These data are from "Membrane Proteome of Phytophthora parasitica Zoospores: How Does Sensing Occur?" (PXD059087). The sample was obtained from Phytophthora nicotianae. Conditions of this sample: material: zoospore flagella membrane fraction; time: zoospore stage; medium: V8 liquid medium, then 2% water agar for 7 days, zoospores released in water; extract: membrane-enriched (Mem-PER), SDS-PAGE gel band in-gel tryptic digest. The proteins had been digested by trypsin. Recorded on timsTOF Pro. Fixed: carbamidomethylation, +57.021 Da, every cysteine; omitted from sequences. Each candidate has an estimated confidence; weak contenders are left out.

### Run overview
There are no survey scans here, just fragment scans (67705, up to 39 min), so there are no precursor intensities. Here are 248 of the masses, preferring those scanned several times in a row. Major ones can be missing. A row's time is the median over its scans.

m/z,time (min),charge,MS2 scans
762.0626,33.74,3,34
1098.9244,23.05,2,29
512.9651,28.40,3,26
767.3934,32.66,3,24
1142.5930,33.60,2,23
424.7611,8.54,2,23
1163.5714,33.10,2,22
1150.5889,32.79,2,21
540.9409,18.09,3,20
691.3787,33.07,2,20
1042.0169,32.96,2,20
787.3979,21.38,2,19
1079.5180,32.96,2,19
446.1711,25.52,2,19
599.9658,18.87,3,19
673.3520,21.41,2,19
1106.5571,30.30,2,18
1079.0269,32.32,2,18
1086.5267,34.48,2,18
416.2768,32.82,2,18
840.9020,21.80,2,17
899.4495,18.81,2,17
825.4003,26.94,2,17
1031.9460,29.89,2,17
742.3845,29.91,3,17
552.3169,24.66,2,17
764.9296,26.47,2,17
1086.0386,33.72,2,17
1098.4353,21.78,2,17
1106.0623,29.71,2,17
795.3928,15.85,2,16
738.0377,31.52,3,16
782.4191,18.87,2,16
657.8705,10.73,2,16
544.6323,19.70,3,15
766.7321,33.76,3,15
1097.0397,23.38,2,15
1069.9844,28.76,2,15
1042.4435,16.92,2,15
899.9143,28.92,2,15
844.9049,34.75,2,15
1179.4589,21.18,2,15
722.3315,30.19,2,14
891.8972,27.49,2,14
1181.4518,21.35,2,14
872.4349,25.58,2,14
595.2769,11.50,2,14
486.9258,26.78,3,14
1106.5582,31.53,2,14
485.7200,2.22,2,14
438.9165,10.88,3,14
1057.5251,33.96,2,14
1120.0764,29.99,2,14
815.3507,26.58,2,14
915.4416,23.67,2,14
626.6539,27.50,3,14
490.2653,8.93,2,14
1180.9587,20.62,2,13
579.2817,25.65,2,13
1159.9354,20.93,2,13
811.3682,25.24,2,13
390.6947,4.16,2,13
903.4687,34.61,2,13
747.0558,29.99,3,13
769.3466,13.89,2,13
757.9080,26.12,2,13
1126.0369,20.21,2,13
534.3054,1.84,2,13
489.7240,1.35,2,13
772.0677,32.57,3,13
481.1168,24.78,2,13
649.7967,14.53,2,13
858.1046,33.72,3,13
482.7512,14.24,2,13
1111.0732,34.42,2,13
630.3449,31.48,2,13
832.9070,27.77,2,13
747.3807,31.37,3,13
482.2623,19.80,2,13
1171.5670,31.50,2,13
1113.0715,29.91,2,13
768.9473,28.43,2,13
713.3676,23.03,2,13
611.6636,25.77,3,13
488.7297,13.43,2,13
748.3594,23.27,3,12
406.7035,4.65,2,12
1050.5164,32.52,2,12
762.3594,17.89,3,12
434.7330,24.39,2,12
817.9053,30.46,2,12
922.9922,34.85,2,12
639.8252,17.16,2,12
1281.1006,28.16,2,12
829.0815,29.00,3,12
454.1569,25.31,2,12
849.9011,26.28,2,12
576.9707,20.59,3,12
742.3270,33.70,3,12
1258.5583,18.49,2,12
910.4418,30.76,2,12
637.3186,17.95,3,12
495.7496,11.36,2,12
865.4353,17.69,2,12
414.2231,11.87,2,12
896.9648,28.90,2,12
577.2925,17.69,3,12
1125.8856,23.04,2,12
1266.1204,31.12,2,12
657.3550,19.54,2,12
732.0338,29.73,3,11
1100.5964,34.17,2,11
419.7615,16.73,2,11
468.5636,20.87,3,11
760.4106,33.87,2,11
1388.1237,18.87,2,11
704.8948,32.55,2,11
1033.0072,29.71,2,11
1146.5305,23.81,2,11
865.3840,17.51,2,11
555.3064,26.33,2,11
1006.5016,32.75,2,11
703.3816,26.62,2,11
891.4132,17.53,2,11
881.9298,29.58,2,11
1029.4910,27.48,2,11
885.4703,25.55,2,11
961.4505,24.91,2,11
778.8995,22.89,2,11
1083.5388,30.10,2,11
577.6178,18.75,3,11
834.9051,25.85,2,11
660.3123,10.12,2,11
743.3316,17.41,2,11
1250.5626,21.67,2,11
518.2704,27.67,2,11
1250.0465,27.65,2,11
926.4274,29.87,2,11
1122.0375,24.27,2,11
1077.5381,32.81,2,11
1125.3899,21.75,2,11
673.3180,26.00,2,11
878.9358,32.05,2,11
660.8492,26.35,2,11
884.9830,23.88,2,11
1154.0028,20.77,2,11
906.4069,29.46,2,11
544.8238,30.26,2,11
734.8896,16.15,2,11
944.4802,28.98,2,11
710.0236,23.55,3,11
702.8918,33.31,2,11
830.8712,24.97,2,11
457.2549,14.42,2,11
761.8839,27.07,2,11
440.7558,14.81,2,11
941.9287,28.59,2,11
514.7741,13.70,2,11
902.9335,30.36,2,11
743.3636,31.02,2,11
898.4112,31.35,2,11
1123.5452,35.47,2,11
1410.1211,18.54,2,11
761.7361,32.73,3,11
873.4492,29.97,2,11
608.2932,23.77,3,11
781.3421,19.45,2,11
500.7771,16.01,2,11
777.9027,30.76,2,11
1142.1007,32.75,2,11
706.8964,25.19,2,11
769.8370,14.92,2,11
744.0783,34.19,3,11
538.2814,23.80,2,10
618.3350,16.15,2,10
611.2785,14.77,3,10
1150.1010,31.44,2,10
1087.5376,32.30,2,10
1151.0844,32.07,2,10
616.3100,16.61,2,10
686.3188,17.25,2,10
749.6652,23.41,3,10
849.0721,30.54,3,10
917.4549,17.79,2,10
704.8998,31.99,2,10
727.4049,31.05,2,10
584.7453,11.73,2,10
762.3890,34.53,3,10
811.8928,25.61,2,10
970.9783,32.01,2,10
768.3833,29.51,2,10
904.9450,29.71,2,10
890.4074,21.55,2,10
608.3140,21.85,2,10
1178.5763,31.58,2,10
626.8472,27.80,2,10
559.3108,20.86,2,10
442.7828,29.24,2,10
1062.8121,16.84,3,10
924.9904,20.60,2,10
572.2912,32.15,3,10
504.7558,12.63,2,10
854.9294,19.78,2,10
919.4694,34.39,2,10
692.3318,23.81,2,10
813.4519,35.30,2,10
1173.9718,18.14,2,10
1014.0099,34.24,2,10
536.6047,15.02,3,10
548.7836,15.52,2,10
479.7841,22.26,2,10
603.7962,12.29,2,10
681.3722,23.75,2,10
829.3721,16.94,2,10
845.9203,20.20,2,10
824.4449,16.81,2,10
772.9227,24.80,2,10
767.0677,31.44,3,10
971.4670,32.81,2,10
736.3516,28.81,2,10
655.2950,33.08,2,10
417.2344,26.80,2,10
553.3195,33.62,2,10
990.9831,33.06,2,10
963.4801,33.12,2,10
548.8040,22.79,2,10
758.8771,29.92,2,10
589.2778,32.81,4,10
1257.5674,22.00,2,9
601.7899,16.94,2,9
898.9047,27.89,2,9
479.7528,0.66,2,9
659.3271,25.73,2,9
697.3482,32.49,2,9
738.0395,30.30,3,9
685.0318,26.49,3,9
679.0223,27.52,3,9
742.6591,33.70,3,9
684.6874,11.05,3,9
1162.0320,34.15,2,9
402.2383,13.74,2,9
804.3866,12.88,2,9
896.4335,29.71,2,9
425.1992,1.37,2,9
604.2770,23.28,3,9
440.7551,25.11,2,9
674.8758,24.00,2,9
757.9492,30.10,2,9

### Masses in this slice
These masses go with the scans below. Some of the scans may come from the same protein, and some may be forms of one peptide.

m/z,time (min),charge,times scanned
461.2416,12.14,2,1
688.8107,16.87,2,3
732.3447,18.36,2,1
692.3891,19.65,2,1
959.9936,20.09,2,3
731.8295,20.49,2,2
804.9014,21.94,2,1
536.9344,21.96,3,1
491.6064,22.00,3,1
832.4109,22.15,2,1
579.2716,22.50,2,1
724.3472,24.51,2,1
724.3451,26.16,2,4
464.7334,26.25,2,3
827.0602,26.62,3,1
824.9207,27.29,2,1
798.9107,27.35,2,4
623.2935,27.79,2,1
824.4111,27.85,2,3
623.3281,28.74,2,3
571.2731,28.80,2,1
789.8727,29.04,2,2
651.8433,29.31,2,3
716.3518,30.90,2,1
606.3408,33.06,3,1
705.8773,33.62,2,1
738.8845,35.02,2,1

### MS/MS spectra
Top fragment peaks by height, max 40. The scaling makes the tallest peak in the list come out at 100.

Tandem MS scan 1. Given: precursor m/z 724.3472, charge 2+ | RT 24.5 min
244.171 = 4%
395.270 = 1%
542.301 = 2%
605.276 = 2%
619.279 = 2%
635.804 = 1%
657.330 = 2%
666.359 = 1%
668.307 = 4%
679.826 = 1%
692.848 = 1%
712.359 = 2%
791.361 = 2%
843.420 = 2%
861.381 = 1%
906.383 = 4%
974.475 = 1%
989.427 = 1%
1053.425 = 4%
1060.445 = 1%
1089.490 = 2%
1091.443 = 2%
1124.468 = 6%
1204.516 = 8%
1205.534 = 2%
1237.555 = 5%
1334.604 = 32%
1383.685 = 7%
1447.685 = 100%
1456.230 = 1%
Explained peaks: 791.361 is y7, 906.383 is y8, 1053.425 is y9, 1124.468 is y10, 1237.555 is y11, 619.279 is y11++, 1334.604 is y12, 395.270 is b4, 542.301 is b5, 657.330 is b6, 843.420 is b8, 974.475 is b9, 1089.490 is b10, 1204.516 is b11, 989.427 is y9-CH4SO, 1447.685 is precursor
Interpretation: LPLAM(ox)DSVMDDPK
Match probability: 99%
Protein: EGF-like domain-containing protein (L917_12624, W2KSY7)

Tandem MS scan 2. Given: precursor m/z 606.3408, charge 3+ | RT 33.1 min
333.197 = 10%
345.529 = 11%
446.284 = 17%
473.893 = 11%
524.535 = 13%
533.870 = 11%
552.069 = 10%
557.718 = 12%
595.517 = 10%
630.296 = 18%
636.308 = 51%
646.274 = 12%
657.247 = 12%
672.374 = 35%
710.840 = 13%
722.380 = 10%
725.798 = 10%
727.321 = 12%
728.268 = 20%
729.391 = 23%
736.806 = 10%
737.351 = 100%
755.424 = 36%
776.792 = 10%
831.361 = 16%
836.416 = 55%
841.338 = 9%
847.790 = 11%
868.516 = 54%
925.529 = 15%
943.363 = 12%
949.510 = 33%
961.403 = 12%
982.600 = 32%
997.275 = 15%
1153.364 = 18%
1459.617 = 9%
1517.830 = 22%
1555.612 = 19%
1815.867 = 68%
Explained peaks: 636.308 is y5, 737.351 is y6, 836.416 is y7, 949.510 is y8, 755.424 is b7, 868.516 is b8
Interpretation: VLKEDGLLIVTTWSDK
Match probability: 90%
Protein: Methyltransferase domain-containing protein (L917_13279, W2KT87)

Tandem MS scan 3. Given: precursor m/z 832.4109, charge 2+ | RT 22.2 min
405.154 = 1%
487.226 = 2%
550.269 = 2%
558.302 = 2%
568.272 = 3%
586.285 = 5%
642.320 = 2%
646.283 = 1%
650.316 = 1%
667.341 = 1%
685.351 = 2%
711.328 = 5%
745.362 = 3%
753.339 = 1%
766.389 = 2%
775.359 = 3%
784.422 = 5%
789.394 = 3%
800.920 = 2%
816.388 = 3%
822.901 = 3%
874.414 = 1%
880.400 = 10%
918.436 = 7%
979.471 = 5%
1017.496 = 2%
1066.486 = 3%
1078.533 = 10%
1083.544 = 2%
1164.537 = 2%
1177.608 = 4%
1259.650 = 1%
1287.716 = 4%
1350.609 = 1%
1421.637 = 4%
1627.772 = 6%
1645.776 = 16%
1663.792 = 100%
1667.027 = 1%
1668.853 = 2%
Explained peaks: 550.269 is y5, 880.400 is y8, 979.471 is y9, 1078.533 is y10, 1177.608 is y11, 586.285 is b6, 685.351 is b7, 784.422 is b8, 568.272 is b6-H2O, 667.341 is b7-H2O
Interpretation: ETGQAVVVGSWGAQM(ox)K
Match probability: 90%
Protein: EGF-like domain-containing protein (L917_12624, W2KSY7)

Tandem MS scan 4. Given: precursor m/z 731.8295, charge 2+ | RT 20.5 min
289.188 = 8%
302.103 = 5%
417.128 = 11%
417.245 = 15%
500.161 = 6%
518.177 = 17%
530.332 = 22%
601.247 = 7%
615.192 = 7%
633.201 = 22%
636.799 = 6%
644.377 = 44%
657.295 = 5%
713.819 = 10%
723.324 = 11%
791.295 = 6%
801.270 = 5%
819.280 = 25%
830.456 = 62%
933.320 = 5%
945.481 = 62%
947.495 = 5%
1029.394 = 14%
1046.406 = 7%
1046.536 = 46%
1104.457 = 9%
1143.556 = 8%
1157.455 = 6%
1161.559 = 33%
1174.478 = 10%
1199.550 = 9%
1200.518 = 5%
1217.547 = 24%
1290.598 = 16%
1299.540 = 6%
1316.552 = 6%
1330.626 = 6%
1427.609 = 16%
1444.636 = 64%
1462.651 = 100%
Explained peaks: 289.188 is y3, 417.245 is y4, 530.332 is y5, 644.377 is y6, 830.456 is y7, 945.481 is y8, 1046.536 is y9, 1161.559 is y10, 1290.598 is y11, 302.103 is b3, 417.128 is b4, 518.177 is b5, 633.201 is b6, 819.280 is b7, 933.320 is b8, 1046.406 is b9, 1174.478 is b10, 1316.552 is b12, 1143.556 is y10-H2O, 636.799 is y11-H2O++, 500.161 is b5-H2O, 615.192 is b6-H2O, 801.270 is b7-H2O, 1029.394 is b9-NH3, 1157.455 is b10-NH3, 723.324 is precursor-NH3++, 1462.651 is precursor
Interpretation: GDEDTDWNLQAAK
Match probability: 99%
Protein: EGF-like domain-containing protein (L917_12624, W2KSY7)

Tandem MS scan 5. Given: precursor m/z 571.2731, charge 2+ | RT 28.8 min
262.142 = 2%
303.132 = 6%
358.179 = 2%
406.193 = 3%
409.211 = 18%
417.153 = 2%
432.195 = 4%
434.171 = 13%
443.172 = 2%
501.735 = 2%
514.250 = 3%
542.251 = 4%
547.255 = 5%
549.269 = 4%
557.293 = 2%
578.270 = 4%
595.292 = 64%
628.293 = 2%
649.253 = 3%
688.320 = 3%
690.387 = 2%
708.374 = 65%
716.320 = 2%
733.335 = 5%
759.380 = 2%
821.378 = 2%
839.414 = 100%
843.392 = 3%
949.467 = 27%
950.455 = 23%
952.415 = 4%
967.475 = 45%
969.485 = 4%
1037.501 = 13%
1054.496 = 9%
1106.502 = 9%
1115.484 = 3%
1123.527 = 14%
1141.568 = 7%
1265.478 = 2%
Explained peaks: 262.142 is y2, 409.211 is y3, 595.292 is y4, 708.374 is y5, 839.414 is y6, 967.475 is y7, 1054.496 is y8, 303.132 is b3, 434.171 is b4, 547.255 is b5, 733.335 is b6, 578.270 is y4-NH3, 949.467 is y7-H2O, 950.455 is y7-NH3, 716.320 is b6-NH3
Interpretation: SSQMIWFDK
Match probability: 99%
Protein: Methyltransferase domain-containing protein (L917_13279, W2KT87)

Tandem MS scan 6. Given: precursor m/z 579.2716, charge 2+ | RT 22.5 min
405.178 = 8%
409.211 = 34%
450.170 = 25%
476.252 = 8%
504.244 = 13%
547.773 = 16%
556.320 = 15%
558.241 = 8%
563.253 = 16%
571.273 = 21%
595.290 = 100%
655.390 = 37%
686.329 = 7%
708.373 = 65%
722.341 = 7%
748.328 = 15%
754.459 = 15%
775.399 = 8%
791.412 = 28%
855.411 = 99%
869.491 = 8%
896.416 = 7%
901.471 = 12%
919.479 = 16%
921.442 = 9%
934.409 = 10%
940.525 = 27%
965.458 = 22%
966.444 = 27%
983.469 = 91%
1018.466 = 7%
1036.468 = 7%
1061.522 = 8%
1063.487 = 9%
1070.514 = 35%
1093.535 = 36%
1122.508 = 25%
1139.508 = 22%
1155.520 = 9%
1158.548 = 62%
Compared with scan 5, the neutral mass is about 16.00 Da heavier. Shared peaks include that scan's y3, y4 and y5. Shifted by that mass: that scan's b4 to 450.170, b5 to 563.253, y6 to 855.411, y7 to 983.469, y8 to 1070.514.
Explained peaks: 409.211 is y3, 595.290 is y4, 708.373 is y5, 855.411 is y6, 983.469 is y7, 1070.514 is y8, 450.170 is b4, 563.253 is b5, 791.412 is y6-CH4SO, 965.458 is y7-H2O, 966.444 is y7-NH3
Interpretation: SSQM(ox)IWFDK
Match probability: 99%
Protein: Methyltransferase domain-containing protein (L917_13279, W2KT87)

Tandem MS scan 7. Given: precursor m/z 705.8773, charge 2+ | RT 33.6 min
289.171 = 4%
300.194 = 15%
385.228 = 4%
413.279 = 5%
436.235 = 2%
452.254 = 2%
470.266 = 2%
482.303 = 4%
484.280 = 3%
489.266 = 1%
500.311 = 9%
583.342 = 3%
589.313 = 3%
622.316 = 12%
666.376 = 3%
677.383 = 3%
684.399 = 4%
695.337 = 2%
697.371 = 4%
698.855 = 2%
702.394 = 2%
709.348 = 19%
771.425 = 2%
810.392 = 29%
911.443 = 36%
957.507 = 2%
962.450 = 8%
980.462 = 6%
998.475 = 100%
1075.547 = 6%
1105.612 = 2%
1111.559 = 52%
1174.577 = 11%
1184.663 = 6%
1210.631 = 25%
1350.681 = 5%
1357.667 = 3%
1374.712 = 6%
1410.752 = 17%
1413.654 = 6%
Explained peaks: 436.235 is y4, 622.316 is y5, 709.348 is y6, 810.392 is y7, 911.443 is y8, 998.475 is y9, 1111.559 is y10, 1210.631 is y11, 300.194 is b3, 413.279 is b4, 500.311 is b5, 980.462 is y9-H2O, 482.303 is b5-H2O, 684.399 is b7-H2O, 771.425 is b8-H2O, 957.507 is b9-H2O, 697.371 is precursor-NH3++, 1410.752 is precursor
Interpretation: SIVISTTSWFGGR
Match probability: 99%
Protein: Cyclin-dependent kinase 20 (AM587_10006507, A0A0W8DZW1)

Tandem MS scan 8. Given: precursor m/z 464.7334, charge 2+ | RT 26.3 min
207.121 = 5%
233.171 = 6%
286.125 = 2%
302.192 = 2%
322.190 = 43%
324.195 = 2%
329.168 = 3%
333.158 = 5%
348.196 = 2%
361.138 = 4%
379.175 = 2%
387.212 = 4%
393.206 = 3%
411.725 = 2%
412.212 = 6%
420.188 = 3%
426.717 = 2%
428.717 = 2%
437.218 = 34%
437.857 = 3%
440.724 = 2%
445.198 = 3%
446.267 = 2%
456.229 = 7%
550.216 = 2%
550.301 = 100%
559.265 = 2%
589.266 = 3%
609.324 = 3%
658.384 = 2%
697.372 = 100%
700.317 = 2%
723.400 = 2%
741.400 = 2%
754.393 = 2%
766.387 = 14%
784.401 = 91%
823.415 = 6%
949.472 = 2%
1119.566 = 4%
Explained peaks: 322.190 is y2, 437.218 is y3, 550.301 is y4, 697.372 is y5, 784.401 is y6, 420.188 is y3-NH3, 766.387 is y6-H2O, 589.266 is b6-H2O, 348.196 is int. SFI
Interpretation: GSSFIDFR
Match probability: 99%
Protein: EGF-like domain-containing protein (L917_12624, W2KSY7)

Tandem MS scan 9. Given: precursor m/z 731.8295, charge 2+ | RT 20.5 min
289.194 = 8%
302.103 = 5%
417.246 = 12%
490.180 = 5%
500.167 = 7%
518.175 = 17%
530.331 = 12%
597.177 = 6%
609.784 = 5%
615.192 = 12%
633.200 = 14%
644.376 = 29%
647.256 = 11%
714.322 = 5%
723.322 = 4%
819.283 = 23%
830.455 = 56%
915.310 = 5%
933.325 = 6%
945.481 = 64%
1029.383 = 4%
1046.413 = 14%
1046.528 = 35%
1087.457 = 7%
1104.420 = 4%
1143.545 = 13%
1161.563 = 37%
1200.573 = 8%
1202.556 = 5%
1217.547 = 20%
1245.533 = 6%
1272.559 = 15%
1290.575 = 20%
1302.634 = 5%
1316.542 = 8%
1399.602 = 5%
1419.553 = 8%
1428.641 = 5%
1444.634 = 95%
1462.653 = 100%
Same precursor as scan 4 and at about the same time. Shared peaks include scan 4's b12, y4, y5, y6, y7, y8, y9 and y10.
Explained peaks: 417.246 is y4, 530.331 is y5, 644.376 is y6, 830.455 is y7, 945.481 is y8, 1046.528 is y9, 1161.563 is y10, 302.103 is b3, 518.175 is b5, 633.200 is b6, 819.283 is b7, 933.325 is b8, 1046.413 is b9, 1316.542 is b12, 1143.545 is y10-H2O, 500.167 is b5-H2O, 615.192 is b6-H2O, 915.310 is b8-H2O, 1029.383 is b9-NH3, 490.180 is a5, 723.322 is precursor-NH3++, 1462.653 is precursor
Interpretation: GDEDTDWNLQAAK
Match probability: 99%
Protein: EGF-like domain-containing protein (L917_12624, W2KSY7)

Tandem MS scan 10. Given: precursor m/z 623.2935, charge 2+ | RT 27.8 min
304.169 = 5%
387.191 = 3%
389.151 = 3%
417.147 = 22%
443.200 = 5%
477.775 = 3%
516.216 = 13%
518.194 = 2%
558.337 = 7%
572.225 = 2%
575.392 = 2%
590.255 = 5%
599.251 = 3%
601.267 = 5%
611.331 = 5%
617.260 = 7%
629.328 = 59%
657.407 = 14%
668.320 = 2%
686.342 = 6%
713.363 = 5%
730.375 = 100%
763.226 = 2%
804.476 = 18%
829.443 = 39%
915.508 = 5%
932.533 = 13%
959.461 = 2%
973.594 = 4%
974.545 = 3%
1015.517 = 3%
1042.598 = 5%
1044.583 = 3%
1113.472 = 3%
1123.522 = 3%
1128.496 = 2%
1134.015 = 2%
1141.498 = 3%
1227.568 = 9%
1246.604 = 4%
Explained peaks: 629.328 is y5, 730.375 is y6, 829.443 is y7, 1015.517 is y8, 417.147 is b3, 516.216 is b4, 617.260 is b5, 599.251 is b5-H2O, 389.151 is a3
Interpretation: DDWVTPIDER
Match probability: 90%
Protein: EGF-like domain-containing protein (L917_12624, W2KSY7)
Another precursor seems to contribute: DAQQFVAQAIR, 2+, precursor 623.83. Ions: 558.337 is y5, 590.255 is b5, 657.407 is y6, 804.476 is y7, 932.533 is y8, 959.461 is b9

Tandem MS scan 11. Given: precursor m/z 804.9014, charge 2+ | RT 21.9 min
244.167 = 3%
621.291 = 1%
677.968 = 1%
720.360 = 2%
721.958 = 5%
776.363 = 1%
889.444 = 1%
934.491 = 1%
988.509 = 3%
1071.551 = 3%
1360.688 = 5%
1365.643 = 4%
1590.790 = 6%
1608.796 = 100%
Explained peaks: 244.167 is y2, 621.291 is y5, 720.360 is y6, 934.491 is y8, 1071.551 is y9, 1360.688 is y12, 776.363 is b7, 889.444 is b8, 988.509 is b9, 1365.643 is b12, 1608.796 is precursor
Interpretation: TFSTTHTIVFDDPK
Match probability: 99%
Protein: Methyltransferase domain-containing protein (L917_13279, W2KT87)

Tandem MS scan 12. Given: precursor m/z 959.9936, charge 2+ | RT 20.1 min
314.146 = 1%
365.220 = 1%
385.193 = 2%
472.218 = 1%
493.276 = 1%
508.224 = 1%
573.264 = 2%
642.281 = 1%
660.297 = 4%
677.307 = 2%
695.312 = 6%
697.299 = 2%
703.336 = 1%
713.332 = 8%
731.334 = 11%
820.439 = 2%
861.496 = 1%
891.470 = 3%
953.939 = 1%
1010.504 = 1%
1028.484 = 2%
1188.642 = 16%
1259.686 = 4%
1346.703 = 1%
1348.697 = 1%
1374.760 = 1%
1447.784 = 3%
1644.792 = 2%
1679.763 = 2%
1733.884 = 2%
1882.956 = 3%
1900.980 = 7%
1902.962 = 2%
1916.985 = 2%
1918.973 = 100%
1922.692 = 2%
Explained peaks: 365.220 is y3, 493.276 is y4, 820.439 is y7, 891.470 is y8, 1188.642 is y11, 1259.686 is y12, 1346.703 is y13, 1733.884 is y17, 314.146 is b3, 472.218 is b5, 573.264 is b6, 660.297 is b7, 731.334 is b8, 642.281 is b7-H2O, 713.332 is b8-H2O, 1010.504 is b11-H2O, 703.336 is a8, 1918.973 is precursor
Interpretation: GQQASTSAPSLAQQAQFAK
Match probability: 99%
Protein: Uncharacterized protein (AM588_10001996, A0A0W8CXR7)

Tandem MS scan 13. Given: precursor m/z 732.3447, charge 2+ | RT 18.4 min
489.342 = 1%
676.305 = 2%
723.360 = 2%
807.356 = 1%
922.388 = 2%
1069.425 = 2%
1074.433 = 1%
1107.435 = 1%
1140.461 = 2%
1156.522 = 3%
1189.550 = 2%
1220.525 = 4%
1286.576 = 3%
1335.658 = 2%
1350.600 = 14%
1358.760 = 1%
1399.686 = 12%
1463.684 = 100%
Compared with scan 1, the neutral mass is about 15.99 Da heavier. Shifted by that mass: that scan's b11 to 1220.525, y7 to 807.356, y8 to 922.388, y9 to 1069.425, y10 to 1140.461.
Explained peaks: 807.356 is y7, 922.388 is y8, 1069.425 is y9, 1140.461 is y10, 1350.600 is y12, 1220.525 is b11, 1189.550 is y11-CH4SO, 1156.522 is b11-CH4SO, 1463.684 is precursor
Interpretation: LPLAM(ox)DSVM(ox)DDPK
Match probability: 99%
Protein: EGF-like domain-containing protein (L917_12624, W2KSY7)

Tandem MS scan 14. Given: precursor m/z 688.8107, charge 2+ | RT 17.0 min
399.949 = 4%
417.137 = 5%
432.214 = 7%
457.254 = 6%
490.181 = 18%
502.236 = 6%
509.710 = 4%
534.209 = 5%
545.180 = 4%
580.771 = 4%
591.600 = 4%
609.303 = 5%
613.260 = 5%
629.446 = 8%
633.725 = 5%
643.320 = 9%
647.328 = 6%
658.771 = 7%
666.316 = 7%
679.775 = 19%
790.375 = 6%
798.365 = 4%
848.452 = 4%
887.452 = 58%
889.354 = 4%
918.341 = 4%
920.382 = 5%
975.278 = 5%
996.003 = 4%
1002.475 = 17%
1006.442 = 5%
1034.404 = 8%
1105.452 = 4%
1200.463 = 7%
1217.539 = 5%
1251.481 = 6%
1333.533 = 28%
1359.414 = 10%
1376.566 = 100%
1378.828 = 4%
Explained peaks: 457.254 is y4, 643.320 is y6, 790.375 is y7, 887.452 is y8, 1002.475 is y9, 580.771 is y11++, 490.181 is b5, 920.382 is b9, 1105.452 is b11
Interpretation: TDSADPFADGQPR
Match probability: 99%
Protein: Methyltransferase domain-containing protein (L917_13279, W2KT87)

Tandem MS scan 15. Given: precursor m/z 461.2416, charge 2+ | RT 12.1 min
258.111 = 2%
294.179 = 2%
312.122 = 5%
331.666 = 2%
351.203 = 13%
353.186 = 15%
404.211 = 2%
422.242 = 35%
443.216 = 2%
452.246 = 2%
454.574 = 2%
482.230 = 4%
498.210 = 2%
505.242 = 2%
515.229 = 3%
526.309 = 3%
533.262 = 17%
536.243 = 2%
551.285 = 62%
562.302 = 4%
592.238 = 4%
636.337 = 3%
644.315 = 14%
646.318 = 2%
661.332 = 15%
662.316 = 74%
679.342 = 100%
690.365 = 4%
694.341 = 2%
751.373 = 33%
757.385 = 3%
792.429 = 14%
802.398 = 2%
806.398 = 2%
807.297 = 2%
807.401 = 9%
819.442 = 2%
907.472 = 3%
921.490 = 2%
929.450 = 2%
Explained peaks: 294.179 is y2, 351.203 is y3, 422.242 is y4, 551.285 is y5, 679.342 is y6, 792.429 is y7, 661.332 is y6-H2O, 662.316 is y6-NH3, 331.666 is y6-NH3++, 353.186 is b3-H2O, 482.230 is b4-H2O, 258.111 is int. QE
Interpretation: ELQEAGFK
Match probability: 99%
Protein: Methyltransferase domain-containing protein (L917_13279, W2KT87)

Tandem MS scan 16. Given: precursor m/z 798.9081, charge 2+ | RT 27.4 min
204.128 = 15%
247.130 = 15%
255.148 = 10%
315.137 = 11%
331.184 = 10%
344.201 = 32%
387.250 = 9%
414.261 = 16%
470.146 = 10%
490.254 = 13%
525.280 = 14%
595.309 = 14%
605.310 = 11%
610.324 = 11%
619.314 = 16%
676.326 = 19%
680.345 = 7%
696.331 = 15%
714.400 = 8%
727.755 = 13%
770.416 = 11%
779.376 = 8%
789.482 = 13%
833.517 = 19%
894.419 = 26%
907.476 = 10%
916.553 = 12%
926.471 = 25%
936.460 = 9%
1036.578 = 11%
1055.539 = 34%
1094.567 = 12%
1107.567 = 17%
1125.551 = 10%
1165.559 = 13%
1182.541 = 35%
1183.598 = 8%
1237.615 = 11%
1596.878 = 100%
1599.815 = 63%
Explained peaks: no ion series assigned
Interpretation: unknown

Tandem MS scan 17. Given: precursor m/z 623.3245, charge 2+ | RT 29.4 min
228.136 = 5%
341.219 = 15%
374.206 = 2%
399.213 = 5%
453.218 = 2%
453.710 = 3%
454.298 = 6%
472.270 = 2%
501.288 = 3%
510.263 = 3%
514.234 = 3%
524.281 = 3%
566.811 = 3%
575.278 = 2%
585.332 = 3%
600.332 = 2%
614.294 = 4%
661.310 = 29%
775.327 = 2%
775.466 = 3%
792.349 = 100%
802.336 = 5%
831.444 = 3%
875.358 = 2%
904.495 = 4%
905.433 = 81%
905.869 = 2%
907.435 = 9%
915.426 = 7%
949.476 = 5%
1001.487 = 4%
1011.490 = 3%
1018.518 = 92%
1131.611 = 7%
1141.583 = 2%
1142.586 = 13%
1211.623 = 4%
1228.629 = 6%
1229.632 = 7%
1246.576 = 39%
Explained peaks: 399.213 is y3, 514.234 is y4, 661.310 is y5, 792.349 is y6, 905.433 is y7, 453.218 is y7++, 1018.518 is y8, 1131.611 is y9, 228.136 is b2, 341.219 is b3, 454.298 is b4, 585.332 is b5, 775.327 is y6-NH3, 1001.487 is y8-NH3
Interpretation: NILIMFDSHR
Match probability: 99%
Protein: EGF-like domain-containing protein (L917_12624, W2KSY7)

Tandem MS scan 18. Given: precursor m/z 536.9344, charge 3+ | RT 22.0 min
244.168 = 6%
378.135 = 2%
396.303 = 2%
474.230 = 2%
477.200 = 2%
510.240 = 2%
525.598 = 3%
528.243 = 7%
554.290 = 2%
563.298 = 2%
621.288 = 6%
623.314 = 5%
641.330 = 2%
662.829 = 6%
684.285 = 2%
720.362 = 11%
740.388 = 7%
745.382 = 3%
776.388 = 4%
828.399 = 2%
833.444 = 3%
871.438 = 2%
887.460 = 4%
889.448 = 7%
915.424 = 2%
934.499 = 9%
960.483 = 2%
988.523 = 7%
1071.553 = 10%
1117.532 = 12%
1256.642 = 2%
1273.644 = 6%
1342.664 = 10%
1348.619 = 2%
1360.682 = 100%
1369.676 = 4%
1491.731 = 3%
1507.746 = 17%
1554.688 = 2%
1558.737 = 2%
The same neutral mass as scan 11, at another charge and at about the same time. The peaks in common include scan 11's b8, b9, y2, y5, y6, y8, y9 and y12.
Explained peaks: 244.168 is y2, 474.230 is y4, 621.288 is y5, 720.362 is y6, 833.444 is y7, 934.499 is y8, 1071.553 is y9, 1273.644 is y11, 1360.682 is y12, 1507.746 is y13, 889.448 is b8, 988.523 is b9, 1256.642 is y11-NH3, 1342.664 is y12-H2O, 745.382 is y13-H2O++, 871.438 is b8-H2O, 477.200 is int. VFDD
Interpretation: TFSTTHTIVFDDPK
Match probability: 99%
Protein: Methyltransferase domain-containing protein (L917_13279, W2KT87)

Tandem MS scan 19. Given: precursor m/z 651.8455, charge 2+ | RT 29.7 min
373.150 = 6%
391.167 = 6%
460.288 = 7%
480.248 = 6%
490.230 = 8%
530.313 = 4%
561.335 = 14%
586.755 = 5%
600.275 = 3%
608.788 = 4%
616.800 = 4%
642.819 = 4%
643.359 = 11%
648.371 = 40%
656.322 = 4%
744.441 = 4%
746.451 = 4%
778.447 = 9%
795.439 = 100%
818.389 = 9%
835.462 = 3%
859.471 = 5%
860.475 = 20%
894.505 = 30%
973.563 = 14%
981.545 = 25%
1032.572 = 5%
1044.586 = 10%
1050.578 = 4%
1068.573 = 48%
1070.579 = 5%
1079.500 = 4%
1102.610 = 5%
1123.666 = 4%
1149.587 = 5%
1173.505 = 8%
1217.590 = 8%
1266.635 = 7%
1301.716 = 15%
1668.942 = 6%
Explained peaks: 460.288 is y4, 561.335 is y5, 648.371 is y6, 795.439 is y7, 894.505 is y8, 981.545 is y9, 1068.573 is y10, 1050.578 is y10-H2O, 391.167 is b4-H2O, 490.230 is b5-H2O
Interpretation: AYSSVFSTLTAR
Match probability: 99%
Protein: Methyltransferase domain-containing protein (L917_13279, W2KT87)

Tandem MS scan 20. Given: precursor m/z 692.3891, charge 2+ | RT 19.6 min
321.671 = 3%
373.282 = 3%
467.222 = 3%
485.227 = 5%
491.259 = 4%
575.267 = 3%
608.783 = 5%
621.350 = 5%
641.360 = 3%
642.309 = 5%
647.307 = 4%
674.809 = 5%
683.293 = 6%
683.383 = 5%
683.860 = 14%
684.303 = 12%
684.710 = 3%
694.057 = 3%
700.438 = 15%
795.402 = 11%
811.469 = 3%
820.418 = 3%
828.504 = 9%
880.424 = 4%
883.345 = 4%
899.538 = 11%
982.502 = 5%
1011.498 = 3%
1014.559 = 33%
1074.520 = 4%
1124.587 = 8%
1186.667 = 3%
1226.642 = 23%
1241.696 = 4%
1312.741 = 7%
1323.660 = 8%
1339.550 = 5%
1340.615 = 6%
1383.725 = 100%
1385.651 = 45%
Explained peaks: 373.282 is y3, 700.438 is y6, 828.504 is y7, 899.538 is y8, 1014.559 is y9, 1241.696 is y12, 621.350 is y12++, 1312.741 is y13, 485.227 is b6, 1011.498 is b11, 1124.587 is b12, 811.469 is y7-NH3, 467.222 is b6-H2O, 683.383 is precursor-H2O++, 683.860 is precursor-NH3++
Interpretation: AAGGLDAQQQAILK
Match probability: 99%
Protein: Uncharacterized protein (AM588_10001996, A0A0W8CXR7)

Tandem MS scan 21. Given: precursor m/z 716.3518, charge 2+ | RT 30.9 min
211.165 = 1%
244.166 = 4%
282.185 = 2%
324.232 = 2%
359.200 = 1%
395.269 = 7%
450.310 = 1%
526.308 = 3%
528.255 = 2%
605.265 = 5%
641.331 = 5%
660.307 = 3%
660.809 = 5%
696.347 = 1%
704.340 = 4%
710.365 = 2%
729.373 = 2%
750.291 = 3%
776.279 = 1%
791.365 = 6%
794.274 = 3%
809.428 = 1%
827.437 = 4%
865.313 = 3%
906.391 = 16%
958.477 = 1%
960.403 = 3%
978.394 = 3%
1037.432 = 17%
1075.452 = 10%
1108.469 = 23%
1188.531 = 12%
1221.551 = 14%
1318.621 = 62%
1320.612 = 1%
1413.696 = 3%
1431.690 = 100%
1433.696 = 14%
Relative to scan 1, this peptide measures about 15.99 Da lighter. The peaks in common include that scan's b4, y7 and y8. Shifted by that mass: scan 1's b5 to 526.308, b6 to 641.331, b8 to 827.437, b9 to 958.477, b11 to 1188.531.
Explained peaks: 244.166 is y2, 605.265 is y5, 704.340 is y6, 791.365 is y7, 906.391 is y8, 1037.432 is y9, 1108.469 is y10, 1221.551 is y11, 1318.621 is y12, 324.232 is b3, 395.269 is b4, 526.308 is b5, 641.331 is b6, 827.437 is b8, 958.477 is b9, 1188.531 is b11, 710.365 is b7-H2O, 809.428 is b8-H2O, 1431.690 is precursor, 282.185 is int. PLA
Interpretation: LPLAMDSVMDDPK
Match probability: 99%
Protein: EGF-like domain-containing protein (L917_12624, W2KSY7)

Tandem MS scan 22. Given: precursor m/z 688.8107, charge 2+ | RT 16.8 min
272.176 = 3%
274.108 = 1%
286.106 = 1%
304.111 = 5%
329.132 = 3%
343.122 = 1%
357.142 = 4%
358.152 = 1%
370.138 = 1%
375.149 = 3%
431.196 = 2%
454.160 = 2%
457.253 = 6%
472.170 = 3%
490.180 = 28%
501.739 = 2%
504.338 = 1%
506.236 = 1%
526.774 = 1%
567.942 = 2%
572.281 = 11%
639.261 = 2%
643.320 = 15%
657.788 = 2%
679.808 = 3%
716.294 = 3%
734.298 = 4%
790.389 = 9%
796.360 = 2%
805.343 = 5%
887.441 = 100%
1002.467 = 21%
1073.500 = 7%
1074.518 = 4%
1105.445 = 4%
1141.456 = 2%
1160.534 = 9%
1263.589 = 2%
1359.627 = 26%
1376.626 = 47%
The same precursor as scan 14 and at about the same time. Recurring here: that scan's b5, b11, y4, y6, y7, y8 and y9.
Explained peaks: 272.176 is y2, 457.253 is y4, 572.281 is y5, 643.320 is y6, 790.389 is y7, 887.441 is y8, 1002.467 is y9, 501.739 is y9++, 1073.500 is y10, 1160.534 is y11, 304.111 is b3, 375.149 is b4, 490.180 is b5, 734.298 is b7, 805.343 is b8, 1105.445 is b11, 286.106 is b3-H2O, 357.142 is b4-H2O, 472.170 is b5-H2O, 716.294 is b7-H2O, 679.808 is precursor-H2O++, 431.196 is int. ADPF
Interpretation: TDSADPFADGQPR
Match probability: 99%
Protein: Methyltransferase domain-containing protein (L917_13279, W2KT87)

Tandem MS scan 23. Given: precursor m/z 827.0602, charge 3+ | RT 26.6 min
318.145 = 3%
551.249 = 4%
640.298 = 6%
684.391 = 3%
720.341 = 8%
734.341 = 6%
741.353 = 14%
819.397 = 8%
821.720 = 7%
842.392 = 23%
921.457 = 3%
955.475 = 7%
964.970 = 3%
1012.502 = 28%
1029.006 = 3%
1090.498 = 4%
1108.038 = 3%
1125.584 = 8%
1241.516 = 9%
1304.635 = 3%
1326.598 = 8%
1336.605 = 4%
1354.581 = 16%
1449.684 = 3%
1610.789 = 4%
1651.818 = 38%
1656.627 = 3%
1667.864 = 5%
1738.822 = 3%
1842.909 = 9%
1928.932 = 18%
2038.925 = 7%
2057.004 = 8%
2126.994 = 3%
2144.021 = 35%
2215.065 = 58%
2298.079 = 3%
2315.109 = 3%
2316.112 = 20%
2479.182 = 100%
Explained peaks: no ion series assigned
Interpretation: unassigned

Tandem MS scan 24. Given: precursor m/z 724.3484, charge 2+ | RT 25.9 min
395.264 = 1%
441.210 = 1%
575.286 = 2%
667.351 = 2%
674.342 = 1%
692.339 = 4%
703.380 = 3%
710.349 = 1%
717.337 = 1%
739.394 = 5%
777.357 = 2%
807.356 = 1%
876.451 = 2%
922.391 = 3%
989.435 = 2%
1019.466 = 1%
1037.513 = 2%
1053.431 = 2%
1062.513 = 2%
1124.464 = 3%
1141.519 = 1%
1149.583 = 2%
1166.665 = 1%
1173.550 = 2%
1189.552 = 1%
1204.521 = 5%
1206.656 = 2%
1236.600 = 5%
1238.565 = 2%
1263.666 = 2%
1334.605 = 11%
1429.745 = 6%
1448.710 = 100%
The same precursor as scan 1. A modification may sit on another residue here, which would move the fragments between the two sites. Shared peaks include scan 1's b4, b11, y9, y10 and y12.
Explained peaks: 807.356 is y7, 922.391 is y8, 1053.431 is y9, 1124.464 is y10, 1334.605 is y12, 395.264 is b4, 1204.521 is b11, 989.435 is y9-CH4SO, 1173.550 is y11-CH4SO, 710.349 is b7-H2O
Interpretation: LPLAMDSVM(ox)DDPK
Match probability: 99%
Protein: EGF-like domain-containing protein (L917_12624, W2KSY7)

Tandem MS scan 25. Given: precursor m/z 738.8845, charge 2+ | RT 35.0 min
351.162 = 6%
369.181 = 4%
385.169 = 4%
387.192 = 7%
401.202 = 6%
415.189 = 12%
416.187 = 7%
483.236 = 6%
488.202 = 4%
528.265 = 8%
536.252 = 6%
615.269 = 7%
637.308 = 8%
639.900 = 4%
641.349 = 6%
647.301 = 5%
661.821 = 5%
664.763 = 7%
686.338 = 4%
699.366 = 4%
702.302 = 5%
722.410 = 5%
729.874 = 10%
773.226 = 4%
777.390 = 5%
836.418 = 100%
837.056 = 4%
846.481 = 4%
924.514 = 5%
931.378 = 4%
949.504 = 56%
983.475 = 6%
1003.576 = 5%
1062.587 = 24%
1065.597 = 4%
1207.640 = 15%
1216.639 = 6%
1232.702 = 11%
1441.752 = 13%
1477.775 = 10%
Compared with scan 2, this peptide measures about 340.25 Da lighter. The peaks in common include scan 2's y7 and y8. Shifted by that mass: scan 2's b7 to 415.189 (b4 here), b8 to 528.265 (b5 here).
Explained peaks: 369.181 is y6++, 836.418 is y7, 949.504 is y8, 1062.587 is y9, 1232.702 is y11, 415.189 is b4, 528.265 is b5, 641.349 is b6, 722.410 is b7-H2O, 924.514 is b9-H2O, 387.192 is a4, 729.874 is precursor-H2O++
Interpretation: EDGLLIVTTWSDK
Match probability: 90%
Protein: Methyltransferase domain-containing protein (L917_13279, W2KT87)

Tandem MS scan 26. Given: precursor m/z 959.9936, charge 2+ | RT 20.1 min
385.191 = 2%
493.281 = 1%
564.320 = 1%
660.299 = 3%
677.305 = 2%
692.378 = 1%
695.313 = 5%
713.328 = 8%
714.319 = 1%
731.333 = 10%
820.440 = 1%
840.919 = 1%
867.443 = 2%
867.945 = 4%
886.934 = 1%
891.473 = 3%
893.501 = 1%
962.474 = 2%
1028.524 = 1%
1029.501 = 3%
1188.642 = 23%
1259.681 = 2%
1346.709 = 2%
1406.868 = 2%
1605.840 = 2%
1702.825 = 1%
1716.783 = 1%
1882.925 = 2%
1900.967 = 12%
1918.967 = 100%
Same precursor as scan 12 and at about the same time. The peaks in common include scan 12's b7, b8, y4, y7, y8, y11, y12 and y13.
Explained peaks: 493.281 is y4, 564.320 is y5, 692.378 is y6, 820.440 is y7, 891.473 is y8, 1188.642 is y11, 1259.681 is y12, 1346.709 is y13, 1605.840 is y16, 867.443 is y17++, 385.191 is b4, 660.299 is b7, 731.333 is b8, 1028.524 is b11, 713.328 is b8-H2O, 714.319 is b8-NH3, 1918.967 is precursor
Interpretation: GQQASTSAPSLAQQAQFAK
Match probability: 99%
Protein: Uncharacterized protein (AM588_10001996, A0A0W8CXR7)

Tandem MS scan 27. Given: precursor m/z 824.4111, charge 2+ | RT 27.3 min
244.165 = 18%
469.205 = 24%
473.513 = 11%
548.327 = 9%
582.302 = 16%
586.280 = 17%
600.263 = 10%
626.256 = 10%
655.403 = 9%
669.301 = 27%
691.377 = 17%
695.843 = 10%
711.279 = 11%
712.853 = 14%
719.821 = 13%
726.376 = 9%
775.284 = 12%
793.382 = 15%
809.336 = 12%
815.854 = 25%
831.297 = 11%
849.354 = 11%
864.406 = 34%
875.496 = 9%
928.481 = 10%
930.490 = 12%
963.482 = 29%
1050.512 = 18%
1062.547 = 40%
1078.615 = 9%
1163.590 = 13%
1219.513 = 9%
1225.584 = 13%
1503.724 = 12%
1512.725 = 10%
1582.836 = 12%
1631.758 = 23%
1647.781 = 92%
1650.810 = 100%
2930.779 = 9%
Relative to scan 3, the neutral mass is about 16.00 Da lighter. The peaks in common include that scan's b6. Shifted by that mass: scan 3's y8 to 864.406, y9 to 963.482, y10 to 1062.547.
Explained peaks: 864.406 is y8, 963.482 is y9, 1062.547 is y10, 586.280 is b6, 928.481 is b10, 469.205 is b5-H2O, 1225.584 is b13-NH3
Interpretation: ETGQAVVVGSWGAQMK
Match probability: 90%
Protein: EGF-like domain-containing protein (L917_12624, W2KSY7)

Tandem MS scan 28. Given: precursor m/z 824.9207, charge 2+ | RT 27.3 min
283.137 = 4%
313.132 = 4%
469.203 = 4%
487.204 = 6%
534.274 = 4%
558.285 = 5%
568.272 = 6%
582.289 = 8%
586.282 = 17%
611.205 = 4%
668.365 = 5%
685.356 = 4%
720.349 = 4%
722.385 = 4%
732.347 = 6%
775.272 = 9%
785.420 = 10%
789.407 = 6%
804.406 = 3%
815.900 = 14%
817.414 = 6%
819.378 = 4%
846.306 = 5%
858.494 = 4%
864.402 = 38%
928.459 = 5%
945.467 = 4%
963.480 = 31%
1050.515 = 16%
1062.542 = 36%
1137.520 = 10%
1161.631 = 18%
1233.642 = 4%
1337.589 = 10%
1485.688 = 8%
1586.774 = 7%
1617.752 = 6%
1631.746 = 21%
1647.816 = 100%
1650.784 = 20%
Explained peaks: 534.274 is y5, 720.349 is y6, 864.402 is y8, 963.480 is y9, 1062.542 is y10, 1161.631 is y11, 586.282 is b6, 685.356 is b7, 928.459 is b10, 945.467 is y9-H2O, 469.203 is b5-H2O, 568.272 is b6-H2O, 558.285 is a6, 815.900 is precursor-NH3++, 1647.816 is precursor
Interpretation: ETGQAVVVGSWGAQMK picked at isotope +1
Match probability: 90%
Protein: EGF-like domain-containing protein (L917_12624, W2KSY7)

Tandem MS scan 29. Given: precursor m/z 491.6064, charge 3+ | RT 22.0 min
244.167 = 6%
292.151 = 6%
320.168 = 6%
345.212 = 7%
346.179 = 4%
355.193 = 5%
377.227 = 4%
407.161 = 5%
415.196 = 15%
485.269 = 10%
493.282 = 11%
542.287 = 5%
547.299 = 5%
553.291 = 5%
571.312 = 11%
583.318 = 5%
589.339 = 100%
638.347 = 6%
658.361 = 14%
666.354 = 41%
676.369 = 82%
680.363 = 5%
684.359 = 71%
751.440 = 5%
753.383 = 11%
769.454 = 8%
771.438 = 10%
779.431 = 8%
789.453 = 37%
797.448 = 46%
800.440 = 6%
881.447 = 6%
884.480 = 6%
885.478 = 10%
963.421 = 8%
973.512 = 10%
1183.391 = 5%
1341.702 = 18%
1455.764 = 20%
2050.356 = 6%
Explained peaks: 244.167 is y2, 345.212 is y3, 589.339 is y5, 676.369 is y6, 789.453 is y7, 680.363 is y12++, 583.318 is b5, 684.359 is b6, 797.448 is b7, 884.480 is b8, 658.361 is y6-H2O, 771.438 is y7-H2O, 485.269 is y9-H2O++, 1341.702 is y12-H2O, 666.354 is b6-H2O, 779.431 is b7-H2O, 769.454 is a7, 346.179 is int. PFT
Interpretation: LKEDPTLSPFTPK
Match probability: 99%
Protein: Methyltransferase domain-containing protein (L917_13279, W2KT87)

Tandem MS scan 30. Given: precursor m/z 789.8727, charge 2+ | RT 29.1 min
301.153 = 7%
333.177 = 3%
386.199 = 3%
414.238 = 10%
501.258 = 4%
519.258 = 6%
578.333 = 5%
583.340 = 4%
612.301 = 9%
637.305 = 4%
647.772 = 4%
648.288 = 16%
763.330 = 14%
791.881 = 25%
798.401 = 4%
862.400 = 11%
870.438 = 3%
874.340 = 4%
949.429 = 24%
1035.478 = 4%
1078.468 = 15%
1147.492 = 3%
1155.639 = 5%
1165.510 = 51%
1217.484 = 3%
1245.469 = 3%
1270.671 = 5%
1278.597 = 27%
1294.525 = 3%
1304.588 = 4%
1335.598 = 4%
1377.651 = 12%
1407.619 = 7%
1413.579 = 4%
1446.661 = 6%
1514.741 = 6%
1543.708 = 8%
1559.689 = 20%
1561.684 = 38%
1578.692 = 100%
Explained peaks: 333.177 is y3, 519.258 is y4, 648.288 is y5, 763.330 is y6, 862.400 is y7, 949.429 is y8, 1078.468 is y9, 1165.510 is y10, 1278.597 is y11, 1377.651 is y12, 301.153 is b3, 414.238 is b4, 501.258 is b5, 1147.492 is y10-H2O, 612.301 is b6-H2O, 798.401 is b8-H2O
Interpretation: SNVLSESVDEWDAK
Match probability: 99%
Protein: S-phase kinase-associated protein 1A (L915_01530, W2HLV7)

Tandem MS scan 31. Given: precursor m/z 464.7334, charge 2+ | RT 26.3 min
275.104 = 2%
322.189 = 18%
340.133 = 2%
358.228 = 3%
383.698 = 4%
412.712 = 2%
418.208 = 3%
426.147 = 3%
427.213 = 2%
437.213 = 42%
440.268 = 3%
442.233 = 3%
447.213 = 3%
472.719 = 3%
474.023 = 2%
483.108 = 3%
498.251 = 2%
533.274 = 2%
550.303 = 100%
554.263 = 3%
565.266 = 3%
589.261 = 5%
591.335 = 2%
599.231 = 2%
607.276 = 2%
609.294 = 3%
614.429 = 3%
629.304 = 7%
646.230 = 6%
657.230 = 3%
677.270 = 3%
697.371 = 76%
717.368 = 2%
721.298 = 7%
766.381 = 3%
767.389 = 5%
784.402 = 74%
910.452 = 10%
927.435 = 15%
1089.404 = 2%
The same precursor as scan 8 and at about the same time. The peaks in common include that scan's y2, y3, y4, y5 and y6.
Explained peaks: 322.189 is y2, 437.213 is y3, 550.303 is y4, 697.371 is y5, 784.402 is y6, 607.276 is b6, 533.274 is y4-NH3, 383.698 is y6-H2O++, 427.213 is y7-H2O++, 589.261 is b6-H2O
Interpretation: GSSFIDFR
Match probability: 99%
Protein: EGF-like domain-containing protein (L917_12624, W2KSY7)

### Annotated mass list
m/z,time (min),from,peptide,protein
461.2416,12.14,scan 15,ELQEAGFK,Methyltransferase domain-containing protein (W2KT87)
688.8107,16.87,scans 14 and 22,TDSADPFADGQPR,Methyltransferase domain-containing protein (W2KT87)
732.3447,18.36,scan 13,LPLAM(ox)DSVM(ox)DDPK,EGF-like domain-containing protein (W2KSY7)
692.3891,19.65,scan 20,AAGGLDAQQQAILK,Uncharacterized protein (A0A0W8CXR7)
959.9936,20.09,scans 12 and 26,GQQASTSAPSLAQQAQFAK,Uncharacterized protein (A0A0W8CXR7)
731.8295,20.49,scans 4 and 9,GDEDTDWNLQAAK,EGF-like domain-containing protein (W2KSY7)
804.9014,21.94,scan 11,TFSTTHTIVFDDPK,Methyltransferase domain-containing protein (W2KT87)
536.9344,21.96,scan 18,TFSTTHTIVFDDPK,Methyltransferase domain-containing protein (W2KT87)
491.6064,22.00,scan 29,LKEDPTLSPFTPK,Methyltransferase domain-containing protein (W2KT87)
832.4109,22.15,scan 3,ETGQAVVVGSWGAQM(ox)K,EGF-like domain-containing protein (W2KSY7)
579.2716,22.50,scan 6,SSQM(ox)IWFDK,Methyltransferase domain-containing protein (W2KT87)
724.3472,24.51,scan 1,LPLAM(ox)DSVMDDPK,EGF-like domain-containing protein (W2KSY7)
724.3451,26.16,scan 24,LPLAMDSVM(ox)DDPK,EGF-like domain-containing protein (W2KSY7)
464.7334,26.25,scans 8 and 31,GSSFIDFR,EGF-like domain-containing protein (W2KSY7)
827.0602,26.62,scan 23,unknown,-
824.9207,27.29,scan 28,ETGQAVVVGSWGAQMK picked at isotope +1,EGF-like domain-containing protein (W2KSY7)
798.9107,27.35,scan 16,unknown,-
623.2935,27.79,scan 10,DDWVTPIDER,EGF-like domain-containing protein (W2KSY7)
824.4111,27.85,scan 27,ETGQAVVVGSWGAQMK,EGF-like domain-containing protein (W2KSY7)
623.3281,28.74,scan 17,NILIMFDSHR,EGF-like domain-containing protein (W2KSY7)
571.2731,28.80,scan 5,SSQMIWFDK,Methyltransferase domain-containing protein (W2KT87)
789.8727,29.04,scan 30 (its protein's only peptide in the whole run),SNVLSESVDEWDAK,S-phase kinase-associated protein 1A (W2HLV7) (rests on one peptide)
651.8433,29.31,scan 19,AYSSVFSTLTAR,Methyltransferase domain-containing protein (W2KT87)
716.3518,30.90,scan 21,LPLAMDSVMDDPK,EGF-like domain-containing protein (W2KSY7)
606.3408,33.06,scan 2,VLKEDGLLIVTTWSDK,Methyltransferase domain-containing protein (W2KT87)
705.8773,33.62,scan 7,SIVISTTSWFGGR,Cyclin-dependent kinase 20 (A0A0W8DZW1)
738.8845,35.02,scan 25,EDGLLIVTTWSDK,Methyltransferase domain-containing protein (W2KT87)

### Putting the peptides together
- Scans 1, 3, 4, 8, 9, 10, 13, 17, 21, 24, 27, 28 and 31: 6 peptides of EGF-like domain-containing protein (L917_12624, W2KSY7). These scans cover residues 20-27, 84-96, 128-137, 192-204, 298-313 and 352-361 of its 536 residues.
- Scans 2, 5, 6, 11, 14, 15, 18, 19, 22, 25 and 29: 8 peptides of Methyltransferase domain-containing protein (L917_13279, W2KT87). These scans cover residues 16-27, 102-114, 158-182, 214-221, 225-238 and 285-297 of its 310 residues.
- Scans 12, 20 and 26: 2 peptides of Uncharacterized protein (AM588_10001996, A0A0W8CXR7). These scans cover residues 51-64 and 90-108 of its 185 residues.